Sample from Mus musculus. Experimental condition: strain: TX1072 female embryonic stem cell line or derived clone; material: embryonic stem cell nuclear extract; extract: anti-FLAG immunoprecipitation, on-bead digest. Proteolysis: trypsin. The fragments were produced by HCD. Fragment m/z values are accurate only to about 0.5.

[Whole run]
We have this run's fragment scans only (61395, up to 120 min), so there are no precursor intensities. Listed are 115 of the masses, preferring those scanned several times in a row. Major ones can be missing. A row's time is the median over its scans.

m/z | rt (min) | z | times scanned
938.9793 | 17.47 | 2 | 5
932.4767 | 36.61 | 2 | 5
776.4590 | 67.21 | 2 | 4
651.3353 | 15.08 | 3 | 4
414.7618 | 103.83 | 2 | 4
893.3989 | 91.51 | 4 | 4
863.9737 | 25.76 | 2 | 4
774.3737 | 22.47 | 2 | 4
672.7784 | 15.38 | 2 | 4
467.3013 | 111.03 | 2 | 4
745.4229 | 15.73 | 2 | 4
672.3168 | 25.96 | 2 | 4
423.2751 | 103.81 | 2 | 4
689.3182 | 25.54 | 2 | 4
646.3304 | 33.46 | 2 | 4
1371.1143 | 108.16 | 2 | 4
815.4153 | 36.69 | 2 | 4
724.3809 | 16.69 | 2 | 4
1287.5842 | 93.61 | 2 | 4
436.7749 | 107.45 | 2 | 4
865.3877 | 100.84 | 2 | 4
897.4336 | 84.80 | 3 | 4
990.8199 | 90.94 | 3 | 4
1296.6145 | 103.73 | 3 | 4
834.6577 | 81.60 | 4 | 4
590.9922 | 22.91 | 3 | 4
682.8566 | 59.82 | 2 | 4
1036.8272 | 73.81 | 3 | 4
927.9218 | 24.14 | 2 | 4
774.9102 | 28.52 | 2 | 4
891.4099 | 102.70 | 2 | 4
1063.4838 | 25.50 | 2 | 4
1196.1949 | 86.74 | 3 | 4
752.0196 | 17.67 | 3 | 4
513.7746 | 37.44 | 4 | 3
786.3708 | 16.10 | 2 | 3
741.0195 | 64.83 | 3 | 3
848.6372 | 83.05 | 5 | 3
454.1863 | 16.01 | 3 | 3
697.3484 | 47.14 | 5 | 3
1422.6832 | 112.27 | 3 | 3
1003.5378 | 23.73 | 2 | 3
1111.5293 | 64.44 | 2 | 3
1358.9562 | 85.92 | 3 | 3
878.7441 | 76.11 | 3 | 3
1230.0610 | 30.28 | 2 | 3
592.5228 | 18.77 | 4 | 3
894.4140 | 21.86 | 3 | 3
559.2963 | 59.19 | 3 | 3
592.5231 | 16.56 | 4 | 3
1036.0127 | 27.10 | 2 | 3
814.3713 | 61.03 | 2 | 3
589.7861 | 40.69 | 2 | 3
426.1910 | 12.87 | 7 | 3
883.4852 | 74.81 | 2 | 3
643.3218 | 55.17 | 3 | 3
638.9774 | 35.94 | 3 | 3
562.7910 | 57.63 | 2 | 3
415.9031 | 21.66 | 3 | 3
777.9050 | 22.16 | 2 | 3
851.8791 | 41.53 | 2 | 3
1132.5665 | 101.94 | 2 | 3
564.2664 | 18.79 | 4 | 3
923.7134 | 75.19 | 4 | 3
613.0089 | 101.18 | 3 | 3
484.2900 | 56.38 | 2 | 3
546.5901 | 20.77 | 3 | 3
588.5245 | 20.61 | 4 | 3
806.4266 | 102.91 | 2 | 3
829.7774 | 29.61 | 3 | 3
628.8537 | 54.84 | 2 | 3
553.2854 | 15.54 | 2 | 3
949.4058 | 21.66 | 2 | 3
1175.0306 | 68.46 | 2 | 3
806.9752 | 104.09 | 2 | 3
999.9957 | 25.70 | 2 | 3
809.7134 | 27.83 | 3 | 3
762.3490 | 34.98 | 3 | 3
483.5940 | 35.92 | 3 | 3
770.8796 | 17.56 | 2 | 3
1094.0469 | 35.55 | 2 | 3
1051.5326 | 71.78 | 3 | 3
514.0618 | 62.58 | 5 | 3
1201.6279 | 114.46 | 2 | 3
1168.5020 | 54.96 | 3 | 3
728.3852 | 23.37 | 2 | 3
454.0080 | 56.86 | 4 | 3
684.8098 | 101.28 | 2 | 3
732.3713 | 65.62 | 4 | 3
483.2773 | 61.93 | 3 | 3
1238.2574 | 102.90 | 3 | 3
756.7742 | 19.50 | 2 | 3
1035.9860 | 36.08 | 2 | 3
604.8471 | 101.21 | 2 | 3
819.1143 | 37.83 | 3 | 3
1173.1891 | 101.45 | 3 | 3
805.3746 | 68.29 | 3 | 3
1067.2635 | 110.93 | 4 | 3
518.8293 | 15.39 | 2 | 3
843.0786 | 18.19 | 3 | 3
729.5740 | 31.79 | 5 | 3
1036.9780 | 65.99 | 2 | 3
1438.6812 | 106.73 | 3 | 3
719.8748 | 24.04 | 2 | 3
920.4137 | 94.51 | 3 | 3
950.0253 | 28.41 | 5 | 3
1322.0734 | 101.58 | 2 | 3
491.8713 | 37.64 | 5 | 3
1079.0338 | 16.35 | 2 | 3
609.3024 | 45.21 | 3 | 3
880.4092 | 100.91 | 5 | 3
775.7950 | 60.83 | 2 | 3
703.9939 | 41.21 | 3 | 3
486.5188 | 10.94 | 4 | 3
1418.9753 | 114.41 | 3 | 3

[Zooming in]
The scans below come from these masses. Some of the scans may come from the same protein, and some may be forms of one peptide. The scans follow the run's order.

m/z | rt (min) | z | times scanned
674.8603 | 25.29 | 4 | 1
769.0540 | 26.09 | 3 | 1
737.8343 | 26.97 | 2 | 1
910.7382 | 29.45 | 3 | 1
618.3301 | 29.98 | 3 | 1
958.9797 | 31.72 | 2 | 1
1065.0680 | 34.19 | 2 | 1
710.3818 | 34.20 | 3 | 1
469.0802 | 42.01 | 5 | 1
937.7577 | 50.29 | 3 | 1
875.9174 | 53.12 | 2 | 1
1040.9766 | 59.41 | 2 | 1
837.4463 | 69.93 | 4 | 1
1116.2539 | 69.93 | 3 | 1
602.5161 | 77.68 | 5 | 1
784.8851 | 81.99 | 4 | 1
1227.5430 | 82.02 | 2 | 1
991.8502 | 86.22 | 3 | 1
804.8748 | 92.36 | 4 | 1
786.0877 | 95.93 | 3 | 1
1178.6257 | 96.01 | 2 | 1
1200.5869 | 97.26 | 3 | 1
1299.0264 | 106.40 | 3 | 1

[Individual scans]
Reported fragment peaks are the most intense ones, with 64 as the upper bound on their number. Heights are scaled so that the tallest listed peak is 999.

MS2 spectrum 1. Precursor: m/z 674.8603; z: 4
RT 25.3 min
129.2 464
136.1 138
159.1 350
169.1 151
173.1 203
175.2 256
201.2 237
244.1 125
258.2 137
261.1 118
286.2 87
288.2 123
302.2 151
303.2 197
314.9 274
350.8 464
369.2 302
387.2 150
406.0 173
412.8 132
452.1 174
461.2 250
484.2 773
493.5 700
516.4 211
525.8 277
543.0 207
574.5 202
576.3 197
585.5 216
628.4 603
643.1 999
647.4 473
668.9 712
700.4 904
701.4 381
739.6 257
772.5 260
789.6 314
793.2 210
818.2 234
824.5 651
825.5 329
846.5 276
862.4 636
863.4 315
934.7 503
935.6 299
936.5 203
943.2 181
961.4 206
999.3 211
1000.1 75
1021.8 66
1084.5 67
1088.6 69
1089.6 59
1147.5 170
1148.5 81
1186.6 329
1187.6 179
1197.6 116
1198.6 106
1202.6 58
Annotation: a2 = 173.1 | y1 = 175.2 | b2 = 201.2 | a3 or y5 2+ = 302.2 | y6 2+ = 350.8 | b13 3+ = 461.2 | b14 3+ = 493.5 | y6 = 700.4 | y6 13C = 701.4 | b14 2+ = 739.6 | y22 3+ = 789.6 | b18 2+ = 934.7 | b11 = 1186.6 | b11 13C = 1187.6
Peptide: AEEQGAPRPLHPPPPPPVQPPPHPR via the M+1 peak 0.55; else AEEQGAPRPLHPPPPPPVQ(+0.98)PPPHPR 0.20; else AEEQ(+0.98)GAPRPLHPPPPPPVQPPPHPR 0.10
Protein: Apoptotic chromatin condensation inducer in the nucleus (Acin1, Q9JIX8)

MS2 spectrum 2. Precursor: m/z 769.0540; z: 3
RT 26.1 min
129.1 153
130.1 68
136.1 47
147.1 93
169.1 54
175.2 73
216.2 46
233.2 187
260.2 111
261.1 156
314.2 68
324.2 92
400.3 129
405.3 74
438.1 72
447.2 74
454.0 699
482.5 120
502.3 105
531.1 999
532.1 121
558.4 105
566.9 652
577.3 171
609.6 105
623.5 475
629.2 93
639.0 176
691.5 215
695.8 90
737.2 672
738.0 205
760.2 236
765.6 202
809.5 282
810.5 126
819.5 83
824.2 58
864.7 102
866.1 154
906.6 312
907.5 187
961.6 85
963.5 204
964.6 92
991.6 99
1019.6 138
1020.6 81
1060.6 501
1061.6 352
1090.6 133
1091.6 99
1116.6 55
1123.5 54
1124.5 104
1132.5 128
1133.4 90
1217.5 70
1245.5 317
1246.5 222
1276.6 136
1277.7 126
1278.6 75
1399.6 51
Annotation: y1 = 175.2 | b2 = 324.2 | y3 = 400.3 | y7 2+ = 405.3 | b3 = 438.1 | y8 2+ = 454.0 | y9 2+ = 482.5 | b8 2+ = 502.3 | y10 2+ = 531.1 | b9 2+ = 566.9 | b10 2+ = 623.5 | b12-H2O 2+ = 691.5 | y14 2+ = 760.2 | y7 = 809.5 | y7 13C = 810.5 | y16 2+ = 866.1 | y8 = 906.6 | y8 13C = 907.5 | y9 = 963.5 | y9 13C = 964.6 | y18 2+ = 991.6 | y10 = 1060.6 | y10 13C = 1061.6 | b9 = 1132.5 | b9 13C = 1133.4 | a10 = 1217.5 | b10 = 1245.5 | b10 13C = 1246.5 | b12 = 1399.6
Peptide: HWNHPDSEELPGPPIAKPQR 0.99
Protein: Wings apart-like protein homolog (Wapl, Q65Z40)

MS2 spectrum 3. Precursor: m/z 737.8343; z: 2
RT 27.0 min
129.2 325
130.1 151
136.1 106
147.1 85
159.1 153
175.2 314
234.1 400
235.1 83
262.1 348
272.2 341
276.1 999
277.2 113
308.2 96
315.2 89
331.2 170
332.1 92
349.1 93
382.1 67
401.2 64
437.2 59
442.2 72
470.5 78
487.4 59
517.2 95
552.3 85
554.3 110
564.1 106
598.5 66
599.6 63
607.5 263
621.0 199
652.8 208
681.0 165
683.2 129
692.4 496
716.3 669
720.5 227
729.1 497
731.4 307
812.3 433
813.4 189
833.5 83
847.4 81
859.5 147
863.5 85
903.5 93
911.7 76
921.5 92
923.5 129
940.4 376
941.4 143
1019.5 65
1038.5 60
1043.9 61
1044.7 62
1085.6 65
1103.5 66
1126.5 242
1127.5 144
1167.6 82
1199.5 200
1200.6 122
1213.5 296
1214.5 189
Annotation: immonium Y = 136.1 | immonium W = 159.1 | y1 = 175.2 | a2 = 234.1 | b2 = 262.1 | y2 = 276.1 | b3-H2O = 331.2 | b3 = 349.1 | b4-H2O = 517.2 | y4 = 554.3 | y9-H2O 2+ = 598.5 | y9 2+ = 607.5 | y10 2+ = 681.0 | y5 = 683.2 | precursor-H2O 2+ = 729.1 | y6 = 812.3 | y6 13C = 813.4 | b7-H2O = 903.5 | b7 = 921.5 | y7-NH3 = 923.5 | y7 = 940.4 | y7 13C = 941.4 | y8 = 1126.5 | y8 13C = 1127.5 | b9 = 1199.5 | b9 13C = 1200.6 | y9 = 1213.5 | y9 13C = 1214.5
Peptide: NFSWKEEYDTR 0.99
Protein: DnaJ homolog subfamily C member 21 (Dnajc21, E9Q8D0)

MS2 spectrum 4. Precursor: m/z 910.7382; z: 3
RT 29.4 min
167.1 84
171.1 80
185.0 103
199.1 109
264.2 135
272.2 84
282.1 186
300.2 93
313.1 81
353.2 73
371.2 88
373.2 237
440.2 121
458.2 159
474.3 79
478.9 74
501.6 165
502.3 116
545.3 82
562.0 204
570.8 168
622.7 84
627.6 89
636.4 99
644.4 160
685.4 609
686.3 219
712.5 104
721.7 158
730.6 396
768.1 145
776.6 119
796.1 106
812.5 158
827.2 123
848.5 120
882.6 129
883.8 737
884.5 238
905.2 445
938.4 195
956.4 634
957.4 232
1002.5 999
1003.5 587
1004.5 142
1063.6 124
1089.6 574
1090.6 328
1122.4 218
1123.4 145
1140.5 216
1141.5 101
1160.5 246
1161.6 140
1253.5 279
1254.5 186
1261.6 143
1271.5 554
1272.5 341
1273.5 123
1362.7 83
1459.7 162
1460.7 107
Annotation: y3 = 373.2 | y4 = 474.3 | b9 2+ = 478.9 | y10 2+ = 545.3 | b11 2+ = 570.8 | b12 2+ = 636.4 | y6 = 685.4 | y6 13C = 686.3 | y14 2+ = 730.6 | y15 2+ = 796.1 | b16-H2O 2+ = 812.5 | b8 = 827.2 | y7 = 848.5 | b9-H2O = 938.4 | b9 = 956.4 | b9 13C = 957.4 | y9 = 1002.5 | y9 13C = 1003.5 | y10 = 1089.6 | y10 13C = 1090.6 | b11-H2O = 1122.4 | b11 = 1140.5 | b11 13C = 1141.5 | y11 = 1160.5 | y11 13C = 1161.6 | b12-H2O = 1253.5 | y12 = 1261.6 | b12 = 1271.5 | b12 13C = 1272.5 | y13 = 1362.7 | y14 = 1459.7 | y14 13C = 1460.7
Peptide: NQDHSASSEPSMPTTASPGYPNTPEK 0.99
Protein: Uncharacterized protein (Acer2, Q9CWF9)

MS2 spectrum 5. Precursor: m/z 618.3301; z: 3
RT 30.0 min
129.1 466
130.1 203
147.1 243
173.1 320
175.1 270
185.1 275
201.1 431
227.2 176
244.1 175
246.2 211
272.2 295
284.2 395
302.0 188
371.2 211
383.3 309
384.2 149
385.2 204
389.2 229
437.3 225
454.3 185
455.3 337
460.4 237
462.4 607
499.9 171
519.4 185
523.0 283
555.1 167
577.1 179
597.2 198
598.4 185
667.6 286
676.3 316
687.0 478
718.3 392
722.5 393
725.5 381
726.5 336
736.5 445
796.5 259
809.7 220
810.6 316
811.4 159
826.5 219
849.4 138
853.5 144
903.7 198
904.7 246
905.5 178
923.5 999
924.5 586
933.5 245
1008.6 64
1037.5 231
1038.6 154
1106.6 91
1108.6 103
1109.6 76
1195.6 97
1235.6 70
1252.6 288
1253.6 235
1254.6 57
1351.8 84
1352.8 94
Annotation: y1-H2O = 129.1 | y1 = 147.1 | a2 = 173.1 | b2 = 201.1 | y2 = 246.2 | b3-H2O = 284.2 | b3 = 302.0 | y3 = 383.3 | b4-H2O = 385.2 | y8 2+ = 462.4 | y9 2+ = 519.4 | y10 2+ = 555.1 | y13-H2O 2+ = 667.6 | y13 2+ = 676.3 | y6 = 725.5 | y7 = 826.5 | y8 = 923.5 | y8 13C = 924.5 | y9 = 1037.5 | y9 13C = 1038.6 | y10 = 1108.6 | y10 13C = 1109.6 | y11 = 1195.6 | y12-NH3 = 1235.6 | y12 = 1252.6 | y12 13C = 1253.6 | y13 = 1351.8
Peptide: ISTTVVGSANPTNEVHVK 0.99
Protein: Retroelement silencing factor 1 (Resf1, Q5DTW7)

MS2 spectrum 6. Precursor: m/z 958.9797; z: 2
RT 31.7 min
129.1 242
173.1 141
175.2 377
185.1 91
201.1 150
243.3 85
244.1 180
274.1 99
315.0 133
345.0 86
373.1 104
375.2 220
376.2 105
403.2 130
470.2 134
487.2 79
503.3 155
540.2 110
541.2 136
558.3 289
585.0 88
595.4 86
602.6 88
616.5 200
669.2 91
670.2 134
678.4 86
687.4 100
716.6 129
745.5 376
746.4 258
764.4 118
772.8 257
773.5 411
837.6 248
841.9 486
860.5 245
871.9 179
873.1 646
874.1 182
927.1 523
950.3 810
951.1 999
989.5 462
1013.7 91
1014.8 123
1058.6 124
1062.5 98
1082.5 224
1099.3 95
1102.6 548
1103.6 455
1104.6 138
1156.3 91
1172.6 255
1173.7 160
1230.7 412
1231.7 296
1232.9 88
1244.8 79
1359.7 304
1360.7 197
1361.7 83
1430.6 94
Annotation: b2 = 173.1 | y1 = 175.2 | b3 = 244.1 | b4 = 373.1 | y3 = 375.2 | b5-NH3 = 470.2 | b5 = 487.2 | y4 = 503.3 | b6-H2O = 540.2 | b6-NH3 = 541.2 | b6 = 558.3 | y5 = 616.5 | b7-H2O = 669.2 | b7 = 687.4 | y6 = 745.5 | y14 2+ = 837.6 | y7 = 860.5 | b16 2+ = 871.9 | y15 2+ = 873.1 | precursor-H2O 2+ = 950.3 | y8 = 989.5 | y9 = 1102.6 | y9 13C = 1103.6 | b11 = 1172.6 | b11 13C = 1173.7 | y10 = 1230.7 | y10 13C = 1231.7 | y11 = 1359.7 | y11 13C = 1360.7 | y12 = 1430.6
Peptide: TAAENAEKIEDELKAER 0.99
Protein: Leucine-rich repeat flightless-interacting protein 2 (Lrrfip2, Q91WK0)

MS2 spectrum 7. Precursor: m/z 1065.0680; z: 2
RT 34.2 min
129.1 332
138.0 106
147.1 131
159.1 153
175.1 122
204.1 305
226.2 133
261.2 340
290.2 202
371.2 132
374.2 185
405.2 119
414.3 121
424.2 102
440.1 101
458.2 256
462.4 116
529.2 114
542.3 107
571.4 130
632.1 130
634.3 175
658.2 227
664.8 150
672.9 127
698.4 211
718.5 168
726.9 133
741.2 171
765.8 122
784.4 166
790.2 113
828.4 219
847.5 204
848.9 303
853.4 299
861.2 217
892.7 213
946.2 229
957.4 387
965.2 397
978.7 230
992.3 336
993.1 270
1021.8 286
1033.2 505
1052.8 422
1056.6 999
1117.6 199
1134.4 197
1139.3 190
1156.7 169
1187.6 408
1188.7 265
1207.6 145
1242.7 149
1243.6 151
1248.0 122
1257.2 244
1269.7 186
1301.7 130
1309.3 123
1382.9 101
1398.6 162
Annotation: y1-H2O = 129.1 | y1 = 147.1 | y2 = 261.2 | y3 = 374.2 | b4 = 458.2 | b5 = 571.4 | y5 = 634.3 | b7 = 828.4 | y16 2+ = 965.2 | y17 2+ = 1021.8 | y10 = 1187.6 | y10 13C = 1188.7 | y11 = 1301.7
Peptide: SLKELQENPTKQVMELNK 0.99
Protein: Uncharacterized protein (Acer2, Q9CWF9)

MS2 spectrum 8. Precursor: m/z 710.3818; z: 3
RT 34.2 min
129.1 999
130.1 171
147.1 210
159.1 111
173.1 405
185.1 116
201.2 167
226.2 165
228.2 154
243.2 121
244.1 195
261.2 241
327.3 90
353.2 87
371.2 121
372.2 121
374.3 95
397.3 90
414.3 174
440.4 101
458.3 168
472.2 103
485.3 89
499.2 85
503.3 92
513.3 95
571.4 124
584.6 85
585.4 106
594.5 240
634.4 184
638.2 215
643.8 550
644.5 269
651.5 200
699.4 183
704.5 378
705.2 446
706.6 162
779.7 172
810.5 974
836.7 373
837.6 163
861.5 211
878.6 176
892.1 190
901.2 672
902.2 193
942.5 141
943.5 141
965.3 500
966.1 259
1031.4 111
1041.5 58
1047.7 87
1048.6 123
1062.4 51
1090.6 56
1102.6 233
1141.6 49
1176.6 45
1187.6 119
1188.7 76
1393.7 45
The same neutral mass as scan 7, in a different charge state and at about the same time. Recurring here: that scan's b4, b5, y1, y2, y3, y5, y10 and y16 2+.
Annotation: y1-H2O = 129.1 | y1 = 147.1 | a2 = 173.1 | b2 = 201.2 | y2-H2O = 243.2 | y2-NH3 = 244.1 | y2 = 261.2 | y3 = 374.3 | b4 = 458.3 | y4-H2O = 485.3 | y4 = 503.3 | b5 = 571.4 | y10-H2O 2+ = 585.4 | y10 2+ = 594.5 | y5 = 634.4 | y16 3+ = 643.8 | y11 2+ = 651.5 | b6 = 699.4 | precursor-H2O 3+ = 704.5 | b7-H2O = 810.5 | y14 2+ = 836.7 | y7 = 861.5 | b15 2+ = 878.6 | y15-H2O 2+ = 892.1 | y15 2+ = 901.2 | b8 = 942.5 | y16 2+ = 965.3 | y9 = 1090.6 | y10 = 1187.6 | y10 13C = 1188.7
Peptide: SLKELQENPTKQVMELNK 0.99
Protein: Uncharacterized protein (Acer2, Q9CWF9)

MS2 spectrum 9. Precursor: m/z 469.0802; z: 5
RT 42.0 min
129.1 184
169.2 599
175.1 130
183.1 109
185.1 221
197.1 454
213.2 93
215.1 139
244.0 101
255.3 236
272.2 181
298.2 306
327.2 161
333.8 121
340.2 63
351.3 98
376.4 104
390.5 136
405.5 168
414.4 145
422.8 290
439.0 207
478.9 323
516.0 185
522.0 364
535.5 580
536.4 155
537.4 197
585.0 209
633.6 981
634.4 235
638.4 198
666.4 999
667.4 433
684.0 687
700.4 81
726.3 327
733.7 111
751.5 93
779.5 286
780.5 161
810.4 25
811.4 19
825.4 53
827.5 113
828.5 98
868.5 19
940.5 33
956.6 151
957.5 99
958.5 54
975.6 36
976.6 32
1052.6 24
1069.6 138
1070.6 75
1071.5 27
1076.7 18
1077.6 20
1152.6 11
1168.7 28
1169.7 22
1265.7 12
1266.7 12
Annotation: y1 = 175.1 | y2 = 272.2 | b3 = 327.2 | b6 2+ = 333.8 | b7 2+ or y10 3+ = 390.5 | y7 2+ = 414.4 | y11 3+ = 422.8 | b8 2+ = 439.0 | y8 2+ = 478.9 | y14 3+ = 522.0 | y9 2+ = 535.5 | b5 = 537.4 | y10 2+ = 585.0 | y11 2+ = 633.6 | a6 = 638.4 | b6 = 666.4 | b6 13C = 667.4 | y12 2+ = 684.0 | y13 2+ = 733.7 | a7 = 751.5 | b7 = 779.5 | b7 13C = 780.5 | y7-NH3 = 810.4 | y7 = 827.5 | y8 = 956.6 | y8 13C = 957.5 | b9 = 975.6 | y9-NH3 = 1052.6 | y9 = 1069.6 | y9 13C = 1070.6 | b10 = 1076.7 | y10 = 1168.7 | y10 13C = 1169.7 | y11 = 1265.7
Peptide: GLRPLELPVTPVIEQGNKKPR 0.99
Protein: Spindlin interactor and repressor of chromatin-binding protein (Spindoc, Q05AH6)

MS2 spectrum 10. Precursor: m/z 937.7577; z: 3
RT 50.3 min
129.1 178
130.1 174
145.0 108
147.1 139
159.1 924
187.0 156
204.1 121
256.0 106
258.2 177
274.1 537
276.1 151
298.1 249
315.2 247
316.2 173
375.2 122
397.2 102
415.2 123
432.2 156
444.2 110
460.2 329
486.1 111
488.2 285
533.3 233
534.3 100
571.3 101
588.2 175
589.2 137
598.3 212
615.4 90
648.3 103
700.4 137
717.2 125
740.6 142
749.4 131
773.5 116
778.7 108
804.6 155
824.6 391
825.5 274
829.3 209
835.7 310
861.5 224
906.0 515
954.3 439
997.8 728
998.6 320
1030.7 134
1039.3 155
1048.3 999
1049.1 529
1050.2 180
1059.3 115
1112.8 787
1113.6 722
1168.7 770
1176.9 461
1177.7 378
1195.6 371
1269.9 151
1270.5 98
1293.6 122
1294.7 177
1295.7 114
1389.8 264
Annotation: y1-H2O = 129.1 | b2 = 145.0 | y1 = 147.1 | immonium W = 159.1 | b3-H2O = 256.0 | y2-H2O = 258.2 | b3 = 274.1 | y2 = 276.1 | y7 2+ = 375.2 | y12 3+ or a4 = 432.2 | b4 = 460.2 | y5 = 533.3 | y5 13C = 534.3 | b5-NH3 = 571.3 | b5 = 588.2 | y6 = 648.3 | b6-NH3 = 700.4 | b6 = 717.2 | y13 2+ = 740.6 | y7 = 749.4 | y14 2+ = 804.6 | y17 2+ = 954.3 | y18 2+ = 997.8 | y19 2+ = 1048.3 | y20 2+ = 1112.8 | b21 2+ = 1168.7 | y21 2+ = 1176.9 | y22 2+ = 1269.9 | y12 = 1293.6
Peptide: SGEWQETSGEIQWVSTEKTDGAEEK 0.99
Protein: Wings apart-like protein homolog (Wapl, Q65Z40)

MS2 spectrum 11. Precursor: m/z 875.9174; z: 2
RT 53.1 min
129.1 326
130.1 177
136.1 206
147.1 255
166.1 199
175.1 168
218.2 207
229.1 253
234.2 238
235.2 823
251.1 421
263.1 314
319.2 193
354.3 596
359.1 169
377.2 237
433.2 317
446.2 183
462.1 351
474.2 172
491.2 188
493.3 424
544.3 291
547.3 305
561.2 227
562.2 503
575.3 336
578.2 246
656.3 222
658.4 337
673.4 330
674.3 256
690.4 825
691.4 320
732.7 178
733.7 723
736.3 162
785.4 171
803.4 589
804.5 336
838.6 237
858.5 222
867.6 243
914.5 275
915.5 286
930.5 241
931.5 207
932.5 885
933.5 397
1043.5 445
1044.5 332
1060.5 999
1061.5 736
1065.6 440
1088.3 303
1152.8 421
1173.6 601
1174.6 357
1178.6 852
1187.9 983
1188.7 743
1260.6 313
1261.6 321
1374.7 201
Annotation: y1-H2O = 129.1 | y1 = 147.1 | y2 = 218.2 | a2 = 235.2 | b2 = 263.1 | y3 = 319.2 | b3-H2O = 359.1 | b3 = 377.2 | y4 = 433.2 | b4-NH3 = 474.2 | b4 = 491.2 | y5-H2O = 544.3 | b5-NH3 = 561.2 | y5 = 562.2 | b5 = 578.2 | y6 = 690.4 | y7-H2O = 785.4 | y7 = 803.4 | y7 13C = 804.5 | y8-H2O = 914.5 | y8-NH3 = 915.5 | b8-H2O = 930.5 | y8 = 932.5 | y8 13C = 933.5 | b9-H2O or y9-NH3 = 1043.5 | y9 = 1060.5 | y10 = 1173.6 | y10 13C = 1174.6 | y11 = 1260.6 | y12 = 1374.7
Peptide: DFNNSLQEIQENTAK 0.99
Protein: Uncharacterized protein (Acer2, Q9CWF9)

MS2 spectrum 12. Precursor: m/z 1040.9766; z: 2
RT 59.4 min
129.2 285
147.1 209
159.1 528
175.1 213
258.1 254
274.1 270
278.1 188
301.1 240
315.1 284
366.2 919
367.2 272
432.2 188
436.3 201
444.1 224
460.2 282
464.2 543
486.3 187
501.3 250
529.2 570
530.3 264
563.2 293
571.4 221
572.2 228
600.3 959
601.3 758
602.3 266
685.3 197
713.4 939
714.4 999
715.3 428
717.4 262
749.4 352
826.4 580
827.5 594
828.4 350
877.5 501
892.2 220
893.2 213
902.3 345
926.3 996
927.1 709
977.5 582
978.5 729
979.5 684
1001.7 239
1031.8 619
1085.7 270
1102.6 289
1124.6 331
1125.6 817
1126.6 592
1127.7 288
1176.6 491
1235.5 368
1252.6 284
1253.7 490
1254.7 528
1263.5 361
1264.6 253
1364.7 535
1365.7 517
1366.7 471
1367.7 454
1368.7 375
Relative to scan 10, this peptide measures about 730.31 Da lighter. The peaks in common include that scan's b3, b4, b6 and y1. Moved by the same mass: that scan's y12 to 563.2 (y5 here).
Annotation: y1-H2O = 129.2 | y1 = 147.1 | immonium W = 159.1 | y2-H2O = 258.1 | b3 = 274.1 | a4 = 432.2 | b4 = 460.2 | y4 = 464.2 | y5 = 563.2 | b5-NH3 = 571.4 | b6 = 717.4 | y6 = 749.4 | y7 = 877.5 | precursor-H2O 2+ = 1031.8 | y9-NH3 = 1102.6 | y10 = 1176.6 | y11 = 1263.5 | y11 13C = 1264.6 | y12 = 1364.7 | y12 13C = 1365.7
Peptide: SGEWQETSGEIQWVSTEK 0.99
Protein: Wings apart-like protein homolog (Wapl, Q65Z40)

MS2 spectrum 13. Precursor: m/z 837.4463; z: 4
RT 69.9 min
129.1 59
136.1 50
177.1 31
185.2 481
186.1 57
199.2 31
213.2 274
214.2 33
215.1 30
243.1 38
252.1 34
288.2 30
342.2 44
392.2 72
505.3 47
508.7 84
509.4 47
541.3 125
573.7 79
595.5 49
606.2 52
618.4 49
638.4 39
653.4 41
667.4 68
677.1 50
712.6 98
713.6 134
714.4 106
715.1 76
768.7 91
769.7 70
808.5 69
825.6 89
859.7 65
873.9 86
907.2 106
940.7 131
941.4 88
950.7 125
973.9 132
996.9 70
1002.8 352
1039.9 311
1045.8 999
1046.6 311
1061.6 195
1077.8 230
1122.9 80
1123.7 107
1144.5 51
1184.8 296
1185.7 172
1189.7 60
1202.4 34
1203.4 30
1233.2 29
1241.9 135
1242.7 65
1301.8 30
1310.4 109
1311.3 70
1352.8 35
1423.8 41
Annotation: y1-H2O = 129.1 | immonium Y = 136.1 | a2 = 185.2 | b2 = 213.2 | y3-NH3 = 288.2 | b3 = 342.2 | y4 = 392.2 | y5 = 505.3 | y11 2+ = 595.5 | y6 = 618.4 | y13 2+ = 712.6 | y15 2+ = 825.6 | y23 3+ = 873.9 | y16 2+ = 907.2 | y25 3+ = 940.7 | y17-H2O 2+ = 941.4 | y17 2+ = 950.7 | y26 3+ = 973.9 | y27 3+ = 1002.8 | y28-H2O 3+ or y28-NH3 3+ = 1039.9 | y28 3+ = 1045.8 | y10 = 1061.6 | y21 2+ = 1184.8 | y11 = 1189.7 | y22 2+ = 1241.9 | y23 2+ = 1310.4 | y12 = 1352.8 | y13 = 1423.8
Peptide: VLESVTVHNPENQSYLIAYKDSQLIISSAK 0.99
Protein: Wings apart-like protein homolog (Wapl, Q65Z40)

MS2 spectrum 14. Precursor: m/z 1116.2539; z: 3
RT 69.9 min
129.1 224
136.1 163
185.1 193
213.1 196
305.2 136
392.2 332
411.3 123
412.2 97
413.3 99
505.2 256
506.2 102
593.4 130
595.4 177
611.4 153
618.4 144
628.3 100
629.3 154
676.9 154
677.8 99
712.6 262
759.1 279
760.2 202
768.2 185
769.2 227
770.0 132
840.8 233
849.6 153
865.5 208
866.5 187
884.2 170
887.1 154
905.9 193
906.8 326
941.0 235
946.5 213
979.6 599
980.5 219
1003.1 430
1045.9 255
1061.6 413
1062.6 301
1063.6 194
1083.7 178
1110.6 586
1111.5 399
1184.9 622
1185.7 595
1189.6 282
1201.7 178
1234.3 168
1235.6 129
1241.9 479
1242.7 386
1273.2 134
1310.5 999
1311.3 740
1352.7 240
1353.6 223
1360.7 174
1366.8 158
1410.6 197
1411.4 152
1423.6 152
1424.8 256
The same neutral mass as scan 13, at another charge and at about the same time. Shared peaks include that scan's y11 2+, y12, y13, y13 2+, y21 2+, y22 2+, y23 2+ and y28 3+.
Annotation: y1-H2O = 129.1 | immonium Y = 136.1 | a2 = 185.1 | b2 = 213.1 | y3 = 305.2 | y4 = 392.2 | b4-H2O = 411.3 | y5 = 505.2 | y5 13C = 506.2 | y11 2+ = 595.4 | b6-H2O = 611.4 | y6 = 618.4 | b6 = 629.3 | y12 2+ or y18 3+ = 676.9 | y13 2+ = 712.6 | b14 2+ = 768.2 | y14 2+ = 769.2 | b15 2+ = 849.6 | b8 = 865.5 | b16 2+ = 905.9 | y16 2+ or y24 3+ = 906.8 | y9 = 946.5 | b9 = 979.6 | b9 13C = 980.5 | y28 3+ = 1045.9 | y10 = 1061.6 | y10 13C = 1062.6 | precursor-H2O 3+ = 1110.6 | y21 2+ = 1184.9 | y11 = 1189.6 | b22-H2O 2+ = 1235.6 | y22 2+ = 1241.9 | y23 2+ = 1310.5 | y12 = 1352.7 | y12 13C = 1353.6 | y25 2+ = 1410.6 | y13 = 1423.6
Peptide: VLESVTVHNPENQSYLIAYKDSQLIISSAK 0.99
Protein: Wings apart-like protein homolog (Wapl, Q65Z40)

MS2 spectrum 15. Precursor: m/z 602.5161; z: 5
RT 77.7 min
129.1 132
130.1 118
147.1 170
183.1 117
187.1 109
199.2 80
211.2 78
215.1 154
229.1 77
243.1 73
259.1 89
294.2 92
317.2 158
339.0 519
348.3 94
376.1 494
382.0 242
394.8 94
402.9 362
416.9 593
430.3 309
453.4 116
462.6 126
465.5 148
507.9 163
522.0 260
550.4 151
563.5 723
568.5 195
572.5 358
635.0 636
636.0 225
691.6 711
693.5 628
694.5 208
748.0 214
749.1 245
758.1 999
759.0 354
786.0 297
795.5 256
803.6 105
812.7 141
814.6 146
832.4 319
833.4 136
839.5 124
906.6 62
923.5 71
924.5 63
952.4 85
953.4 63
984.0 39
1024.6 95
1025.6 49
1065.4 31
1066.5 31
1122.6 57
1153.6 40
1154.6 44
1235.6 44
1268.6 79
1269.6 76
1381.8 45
Annotation: y1-H2O = 129.1 | y1 = 147.1 | y2-NH3 = 243.1 | y3 = 317.2 | b6 2+ = 348.3 | b7 2+ = 416.9 | y4 = 430.3 | b8 2+ = 465.5 | b9 2+ = 522.0 | b10 2+ = 572.5 | y11 2+ = 635.0 | y12 2+ = 691.6 | b12 2+ = 693.5 | y13 2+ = 748.0 | b13-H2O 2+ = 749.1 | b13 2+ = 758.1 | y7 = 795.5 | y14-H2O 2+ = 803.6 | y14 2+ = 812.7 | b14 2+ = 814.6 | b7 = 832.4 | b7 13C = 833.4 | y8-NH3 = 906.6 | y8 = 923.5 | y9 = 1024.6 | y9 13C = 1025.6 | y10 = 1153.6 | y11 = 1268.6 | y11 13C = 1269.6 | y12 = 1381.8
Peptide: HQRGDTHPLTLEEILDETQHLDIGLK 0.99
Protein: General transcription factor IIE subunit 2 (Gtf2e2, Q9D902)

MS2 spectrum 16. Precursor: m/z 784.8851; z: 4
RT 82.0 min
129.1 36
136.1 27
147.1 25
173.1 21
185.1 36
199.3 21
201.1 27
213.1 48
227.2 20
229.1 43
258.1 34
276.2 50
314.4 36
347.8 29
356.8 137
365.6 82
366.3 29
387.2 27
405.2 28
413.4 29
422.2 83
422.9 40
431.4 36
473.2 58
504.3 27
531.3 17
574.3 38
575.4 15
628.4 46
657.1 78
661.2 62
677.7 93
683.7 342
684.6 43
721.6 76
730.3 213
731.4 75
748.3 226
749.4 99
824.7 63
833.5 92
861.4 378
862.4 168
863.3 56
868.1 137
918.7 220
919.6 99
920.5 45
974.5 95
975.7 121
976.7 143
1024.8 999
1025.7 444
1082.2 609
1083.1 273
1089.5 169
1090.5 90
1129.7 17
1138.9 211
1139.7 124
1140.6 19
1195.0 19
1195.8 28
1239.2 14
Annotation: y1 = 147.1 | y2-H2O = 258.1 | y2 = 276.2 | b8-H2O 2+ = 365.6 | y3-H2O = 387.2 | y3 = 405.2 | b9-H2O 2+ = 422.2 | b9 2+ = 431.4 | b5 = 473.2 | y4 = 504.3 | b6 = 574.3 | b6 13C = 575.4 | b7 = 661.2 | y18 3+ = 683.7 | b8-H2O = 730.3 | b8 = 748.3 | b8 13C = 749.4 | y14 2+ = 824.7 | y7 = 833.5 | b9 = 861.4 | b9 13C = 862.4 | y15 2+ = 868.1 | y16 2+ = 918.7 | b10 = 974.5 | y18 2+ = 1024.8 | y19 2+ = 1082.2 | b11 = 1089.5 | b11 13C = 1090.5 | y20 2+ = 1138.9
Peptide: RGSGDTSSLIDPDTSLSELRESLSEVEEK 0.99
Protein: Leucine-rich repeat flightless-interacting protein 2 (Lrrfip2, Q91WK0)

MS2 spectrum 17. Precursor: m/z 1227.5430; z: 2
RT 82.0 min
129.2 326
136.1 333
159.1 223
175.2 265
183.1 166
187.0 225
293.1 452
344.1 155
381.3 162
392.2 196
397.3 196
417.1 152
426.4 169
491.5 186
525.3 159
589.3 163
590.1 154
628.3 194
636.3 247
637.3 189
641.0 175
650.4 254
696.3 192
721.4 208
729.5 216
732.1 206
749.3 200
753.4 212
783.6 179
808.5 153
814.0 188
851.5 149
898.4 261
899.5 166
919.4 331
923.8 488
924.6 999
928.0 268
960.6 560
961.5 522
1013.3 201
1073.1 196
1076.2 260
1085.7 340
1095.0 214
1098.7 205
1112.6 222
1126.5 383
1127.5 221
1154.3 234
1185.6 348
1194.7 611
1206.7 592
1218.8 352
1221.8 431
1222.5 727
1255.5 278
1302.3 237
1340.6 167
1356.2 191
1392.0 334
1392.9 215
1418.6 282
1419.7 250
Annotation: y1-H2O = 129.2 | b2 = 293.1 | b3 = 392.2 | y3 = 397.3 | y4 = 525.3 | y10 2+ = 628.3 | b5 = 636.3 | a6 = 721.4 | b6 = 749.3 | y7 = 898.4 | y7 13C = 899.5 | b8-H2O = 919.4 | y9 = 1126.5 | y9 13C = 1127.5 | precursor-H2O 2+ = 1218.8 | y10 = 1255.5 | y11 = 1418.6 | y11 13C = 1419.7
Peptide: YEVEDLTSVYEEVDEEQYSK 0.99
Protein: DNA polymerase alpha catalytic subunit (Pola1, P33609)

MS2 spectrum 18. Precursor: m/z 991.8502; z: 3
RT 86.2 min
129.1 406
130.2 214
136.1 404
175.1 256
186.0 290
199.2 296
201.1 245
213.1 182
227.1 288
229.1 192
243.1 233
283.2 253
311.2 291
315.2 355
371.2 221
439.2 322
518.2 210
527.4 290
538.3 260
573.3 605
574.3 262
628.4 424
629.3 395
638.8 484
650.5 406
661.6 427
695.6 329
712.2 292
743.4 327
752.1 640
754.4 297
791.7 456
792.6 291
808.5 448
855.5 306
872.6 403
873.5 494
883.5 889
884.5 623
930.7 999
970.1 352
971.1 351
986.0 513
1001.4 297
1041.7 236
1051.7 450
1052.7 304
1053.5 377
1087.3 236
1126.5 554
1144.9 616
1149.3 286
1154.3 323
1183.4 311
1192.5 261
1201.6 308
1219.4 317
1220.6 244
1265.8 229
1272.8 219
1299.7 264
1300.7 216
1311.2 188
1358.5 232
Annotation: y1-H2O = 129.1 | a2 = 199.2 | b2 = 227.1 | y5 = 573.3 | y5 13C = 574.3 | b12 2+ = 638.8 | b13 2+ = 695.6 | y7 = 743.4 | b14 2+ = 752.1 | b15 2+ = 808.5 | y8 = 872.6 | b17 2+ = 930.7 | precursor-H2O 3+ = 986.0 | y9 = 1001.4 | b19 2+ = 1051.7 | b21 2+ = 1144.9 | b22-H2O 2+ or b22-NH3 2+ = 1192.5 | y12 = 1358.5
Peptide: LLDNHDQRGLGGILLEDIEEGLPNSQK 0.90
Protein: General transcription factor IIE subunit 2 (Gtf2e2, Q9D902)

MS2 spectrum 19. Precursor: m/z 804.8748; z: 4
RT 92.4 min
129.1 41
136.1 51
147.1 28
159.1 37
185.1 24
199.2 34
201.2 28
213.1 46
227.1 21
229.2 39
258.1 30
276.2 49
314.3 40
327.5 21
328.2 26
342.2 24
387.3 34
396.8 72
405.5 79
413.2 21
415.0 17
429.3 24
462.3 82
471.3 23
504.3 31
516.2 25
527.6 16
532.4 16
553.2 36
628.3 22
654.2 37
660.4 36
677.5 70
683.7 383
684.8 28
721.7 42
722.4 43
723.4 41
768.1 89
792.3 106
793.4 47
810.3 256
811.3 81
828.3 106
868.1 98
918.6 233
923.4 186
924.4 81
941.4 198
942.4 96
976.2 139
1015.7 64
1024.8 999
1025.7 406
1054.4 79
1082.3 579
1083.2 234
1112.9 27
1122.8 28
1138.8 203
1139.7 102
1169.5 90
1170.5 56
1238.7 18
Compared with scan 16, the neutral mass is about 79.96 Da heavier. The peaks in common include scan 16's y2, y4, y15 2+, y16 2+, y18 2+, y18 3+, y19 2+ and y20 2+. Shifted by that mass, divided by the ion's charge: scan 16's b5 to 553.2, b6 to 654.2, b8 to 828.3, b9 to 941.4, b9 2+ to 471.3.
Annotation: y1 = 147.1 | y2-H2O = 258.1 | y2 = 276.2 | y3-H2O = 387.3 | b9 2+ = 471.3 | y4 = 504.3 | b5 = 553.2 | b6 = 654.2 | y18 3+ = 683.7 | y13 2+ = 768.1 | b8-H2O = 810.3 | b8 = 828.3 | y15 2+ = 868.1 | y16 2+ = 918.6 | b9-H2O = 923.4 | b9 = 941.4 | b9 13C = 942.4 | y17 2+ = 976.2 | y18 2+ = 1024.8 | b10 = 1054.4 | y19 2+ = 1082.3 | y20 2+ = 1138.8 | b11 = 1169.5 | b11 13C = 1170.5
Peptide: RGS(+79.97)GDTSSLIDPDTSLSELRESLSEVEEK 0.95
Protein: Leucine-rich repeat flightless-interacting protein 2 (Lrrfip2, Q91WK0)

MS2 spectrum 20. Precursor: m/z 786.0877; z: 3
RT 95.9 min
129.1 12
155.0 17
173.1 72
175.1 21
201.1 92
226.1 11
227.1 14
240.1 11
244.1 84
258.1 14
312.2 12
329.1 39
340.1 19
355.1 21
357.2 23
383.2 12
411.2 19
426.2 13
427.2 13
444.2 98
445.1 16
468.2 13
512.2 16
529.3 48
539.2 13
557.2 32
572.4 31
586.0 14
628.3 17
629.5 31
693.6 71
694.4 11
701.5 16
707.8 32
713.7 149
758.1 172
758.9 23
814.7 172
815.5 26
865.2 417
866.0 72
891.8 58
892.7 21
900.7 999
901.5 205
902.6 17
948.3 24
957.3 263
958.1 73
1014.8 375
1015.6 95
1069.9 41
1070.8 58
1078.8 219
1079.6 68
Annotation: a2 = 173.1 | y1 = 175.1 | b2 = 201.1 | b3 = 329.1 | b4 = 444.2 | b4 13C = 445.1 | b5 = 557.2 | y5 = 572.4 | b6 = 628.3 | y11 2+ = 629.5 | y12 2+ = 693.6 | y19-H2O 3+ or y19-NH3 3+ = 713.7 | y13 2+ = 758.1 | y14 2+ = 814.7 | y15 2+ = 865.2 | y16 2+ = 900.7 | y17 2+ = 957.3 | y18 2+ = 1014.8 | y19 2+ = 1078.8
Peptide: AEQDIATLEQSISRLEGQVLR 0.99
Protein: Leucine-rich repeat flightless-interacting protein 2 (Lrrfip2, Q91WK0)

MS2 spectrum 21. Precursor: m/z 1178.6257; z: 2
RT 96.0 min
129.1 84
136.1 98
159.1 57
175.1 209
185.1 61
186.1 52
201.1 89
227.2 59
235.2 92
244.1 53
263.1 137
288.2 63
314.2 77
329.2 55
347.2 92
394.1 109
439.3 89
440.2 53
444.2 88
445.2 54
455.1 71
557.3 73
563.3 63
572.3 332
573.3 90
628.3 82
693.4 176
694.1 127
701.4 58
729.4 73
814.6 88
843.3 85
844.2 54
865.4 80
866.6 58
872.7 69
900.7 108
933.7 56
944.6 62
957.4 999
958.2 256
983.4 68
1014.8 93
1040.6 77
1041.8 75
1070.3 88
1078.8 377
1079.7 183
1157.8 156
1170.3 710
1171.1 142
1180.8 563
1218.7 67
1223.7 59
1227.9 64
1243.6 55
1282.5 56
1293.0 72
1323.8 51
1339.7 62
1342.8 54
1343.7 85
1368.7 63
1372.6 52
Same neutral mass as scan 20, at another charge and at about the same time. The peaks in common include scan 20's y1, y5, y12 2+, y15 2+, y16 2+, y17 2+, y18 2+ and y19 2+.
Annotation: y1 = 175.1 | b2 = 201.1 | y2 = 288.2 | b3 = 329.2 | b4 = 444.2 | b5 = 557.3 | y5 = 572.3 | y5 13C = 573.3 | b6 = 628.3 | y12 2+ = 693.4 | y6 = 701.4 | b7 = 729.4 | y7 or y14 2+ = 814.6 | y15 2+ = 865.4 | y16 2+ = 900.7 | y17 2+ = 957.4 | y18 2+ = 1014.8 | y9-NH3 = 1040.6 | y19 2+ = 1078.8
Peptide: AEQDIATLEQSISRLEGQVLR 0.99
Protein: Leucine-rich repeat flightless-interacting protein 2 (Lrrfip2, Q91WK0)

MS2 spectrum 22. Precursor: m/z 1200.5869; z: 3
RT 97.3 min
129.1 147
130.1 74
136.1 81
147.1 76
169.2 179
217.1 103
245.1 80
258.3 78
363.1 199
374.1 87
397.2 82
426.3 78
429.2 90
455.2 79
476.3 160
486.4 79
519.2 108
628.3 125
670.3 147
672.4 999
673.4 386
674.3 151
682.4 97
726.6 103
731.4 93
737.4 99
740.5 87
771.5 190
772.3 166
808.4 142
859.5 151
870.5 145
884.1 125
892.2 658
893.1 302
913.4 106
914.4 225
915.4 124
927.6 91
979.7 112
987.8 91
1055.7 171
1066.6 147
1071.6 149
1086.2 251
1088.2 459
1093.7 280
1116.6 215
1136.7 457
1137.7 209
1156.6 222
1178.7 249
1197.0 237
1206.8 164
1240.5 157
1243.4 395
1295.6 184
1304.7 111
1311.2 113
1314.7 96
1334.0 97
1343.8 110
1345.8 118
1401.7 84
Annotation: y1-H2O = 129.1 | y1 = 147.1 | y2-H2O = 258.3 | y3 = 363.1 | y4 = 476.3 | y6 = 672.4 | y7 = 771.5 | y8 = 870.5 | y17 2+ = 892.2 | y18 2+ = 927.6 | y21 2+ = 1093.7 | y25 2+ = 1314.7
Peptide: N(+0.98)GQESGVEIGIDTIQFGAPASNGNENEVVPVLSEK 0.30; else NGQESGVEIGIDTIQFGAPASN(+0.98)GNENEVVPVLSEK 0.25; else NGQESGVEIGIDTIQFGAPASNGNEN(+0.98)EVVPVLSEK 0.10; else NGQESGVEIGIDTIQFGAPASNGNENEVVPVLSEK via the M+1 peak 0.05
Protein: Protein PRRC2C (Prrc2c, Q3TLH4), if the peptide is right

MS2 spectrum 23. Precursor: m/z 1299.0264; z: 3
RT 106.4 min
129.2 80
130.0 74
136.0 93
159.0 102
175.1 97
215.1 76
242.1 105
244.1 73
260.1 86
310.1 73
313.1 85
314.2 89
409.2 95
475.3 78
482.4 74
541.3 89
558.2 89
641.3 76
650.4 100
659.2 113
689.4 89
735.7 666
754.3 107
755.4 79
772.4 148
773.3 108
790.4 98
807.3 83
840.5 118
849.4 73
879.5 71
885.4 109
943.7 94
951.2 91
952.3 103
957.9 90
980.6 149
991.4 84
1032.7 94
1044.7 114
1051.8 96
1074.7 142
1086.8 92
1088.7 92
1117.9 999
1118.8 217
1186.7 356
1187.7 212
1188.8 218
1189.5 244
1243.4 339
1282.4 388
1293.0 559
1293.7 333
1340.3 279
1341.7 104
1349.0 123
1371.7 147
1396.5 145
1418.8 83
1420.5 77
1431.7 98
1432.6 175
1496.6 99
Annotation: y1-H2O = 129.2 | immonium Y = 136.0 | b3-H2O = 242.1 | b3 = 260.1 | y2 = 310.1 | b4-H2O = 313.1 | y3 = 409.2 | b6 = 475.3 | b7-H2O = 558.2 | b8-H2O = 659.2 | y12 2+ = 735.7 | b9-H2O = 772.4 | b9 = 790.4 | b18 2+ = 879.5 | b10-H2O = 885.4 | b11 = 1032.7 | y19 2+ = 1117.9 | y22 2+ = 1282.4 | precursor-H2O 3+ = 1293.0 | y11 = 1341.7 | y24 2+ = 1396.5 | y25 2+ = 1431.7 | y26 2+ = 1496.6
Peptide: DGSASGTTLLEALDCILPPTRPTDKPLRLPLQDVYK via the M+1 peak 0.30; else DGSASGTTLLEALDCILPPTRPTDKPLRLPLQ(+0.98)DVYK 0.05
Protein: Elongation factor 1-alpha 1 (Eef1a1, P10126), if the peptide is right

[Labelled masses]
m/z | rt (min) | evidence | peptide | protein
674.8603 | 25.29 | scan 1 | AEEQGAPRPLHPPPPPPVQPPPHPR via the M+1 peak (modification uncertain) | Acin1
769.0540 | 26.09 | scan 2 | HWNHPDSEELPGPPIAKPQR | Wapl
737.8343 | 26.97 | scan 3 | NFSWKEEYDTR | Dnajc21
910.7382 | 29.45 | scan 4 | NQDHSASSEPSMPTTASPGYPNTPEK | Acer2
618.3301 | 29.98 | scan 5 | ISTTVVGSANPTNEVHVK | Resf1
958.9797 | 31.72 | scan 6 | TAAENAEKIEDELKAER | Lrrfip2
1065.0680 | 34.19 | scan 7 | SLKELQENPTKQVMELNK | Acer2
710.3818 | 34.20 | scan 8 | SLKELQENPTKQVMELNK | Acer2
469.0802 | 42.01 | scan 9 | GLRPLELPVTPVIEQGNKKPR | Spindoc
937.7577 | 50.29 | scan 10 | SGEWQETSGEIQWVSTEKTDGAEEK | Wapl
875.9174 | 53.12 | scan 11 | DFNNSLQEIQENTAK | Acer2
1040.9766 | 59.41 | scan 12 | SGEWQETSGEIQWVSTEK | Wapl
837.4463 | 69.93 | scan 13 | VLESVTVHNPENQSYLIAYKDSQLIISSAK | Wapl
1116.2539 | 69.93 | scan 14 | VLESVTVHNPENQSYLIAYKDSQLIISSAK | Wapl
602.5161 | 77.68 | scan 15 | HQRGDTHPLTLEEILDETQHLDIGLK | Gtf2e2
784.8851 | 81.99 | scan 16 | RGSGDTSSLIDPDTSLSELRESLSEVEEK | Lrrfip2
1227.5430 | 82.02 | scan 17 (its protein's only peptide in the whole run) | YEVEDLTSVYEEVDEEQYSK | Pola1 (rests on one peptide)
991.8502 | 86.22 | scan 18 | LLDNHDQRGLGGILLEDIEEGLPNSQK | Gtf2e2
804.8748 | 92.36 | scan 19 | RGS(+79.97)GDTSSLIDPDTSLSELRESLSEVEEK | Lrrfip2
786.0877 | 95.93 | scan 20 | AEQDIATLEQSISRLEGQVLR | Lrrfip2
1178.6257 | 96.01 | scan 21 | AEQDIATLEQSISRLEGQVLR | Lrrfip2
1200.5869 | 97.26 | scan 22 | N(+0.98)GQESGVEIGIDTIQFGAPASNGNENEVVPVLSEK (only a guess) | Prrc2c, if the peptide is right
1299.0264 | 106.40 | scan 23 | DGSASGTTLLEALDCILPPTRPTDKPLRLPLQDVYK via the M+1 peak (only a guess) | Eef1a1, if the peptide is right

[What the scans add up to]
- Scans 2, 10, 12, 13 and 14: 4 peptides of Wings apart-like protein homolog (Wapl, Q65Z40). These scans cover residues 568-587, 867-896 and 1079-1103 of its 1200 residues.
- Scans 4, 7, 8 and 11: 3 peptides of Uncharacterized protein (Acer2, Q9CWF9). These scans cover residues 13-38, 57-71 and 83-100 of its 128 residues.
- Scans 6, 16, 19, 20 and 21: 3 peptides of Leucine-rich repeat flightless-interacting protein 2 (Lrrfip2, Q91WK0). These scans cover residues 109-137, 334-354 and 357-373 of its 415 residues.
- Scans 15 and 18: 2 peptides of General transcription factor IIE subunit 2 (Gtf2e2, Q9D902). These scans cover residues 90-115 and 155-181 of its 292 residues.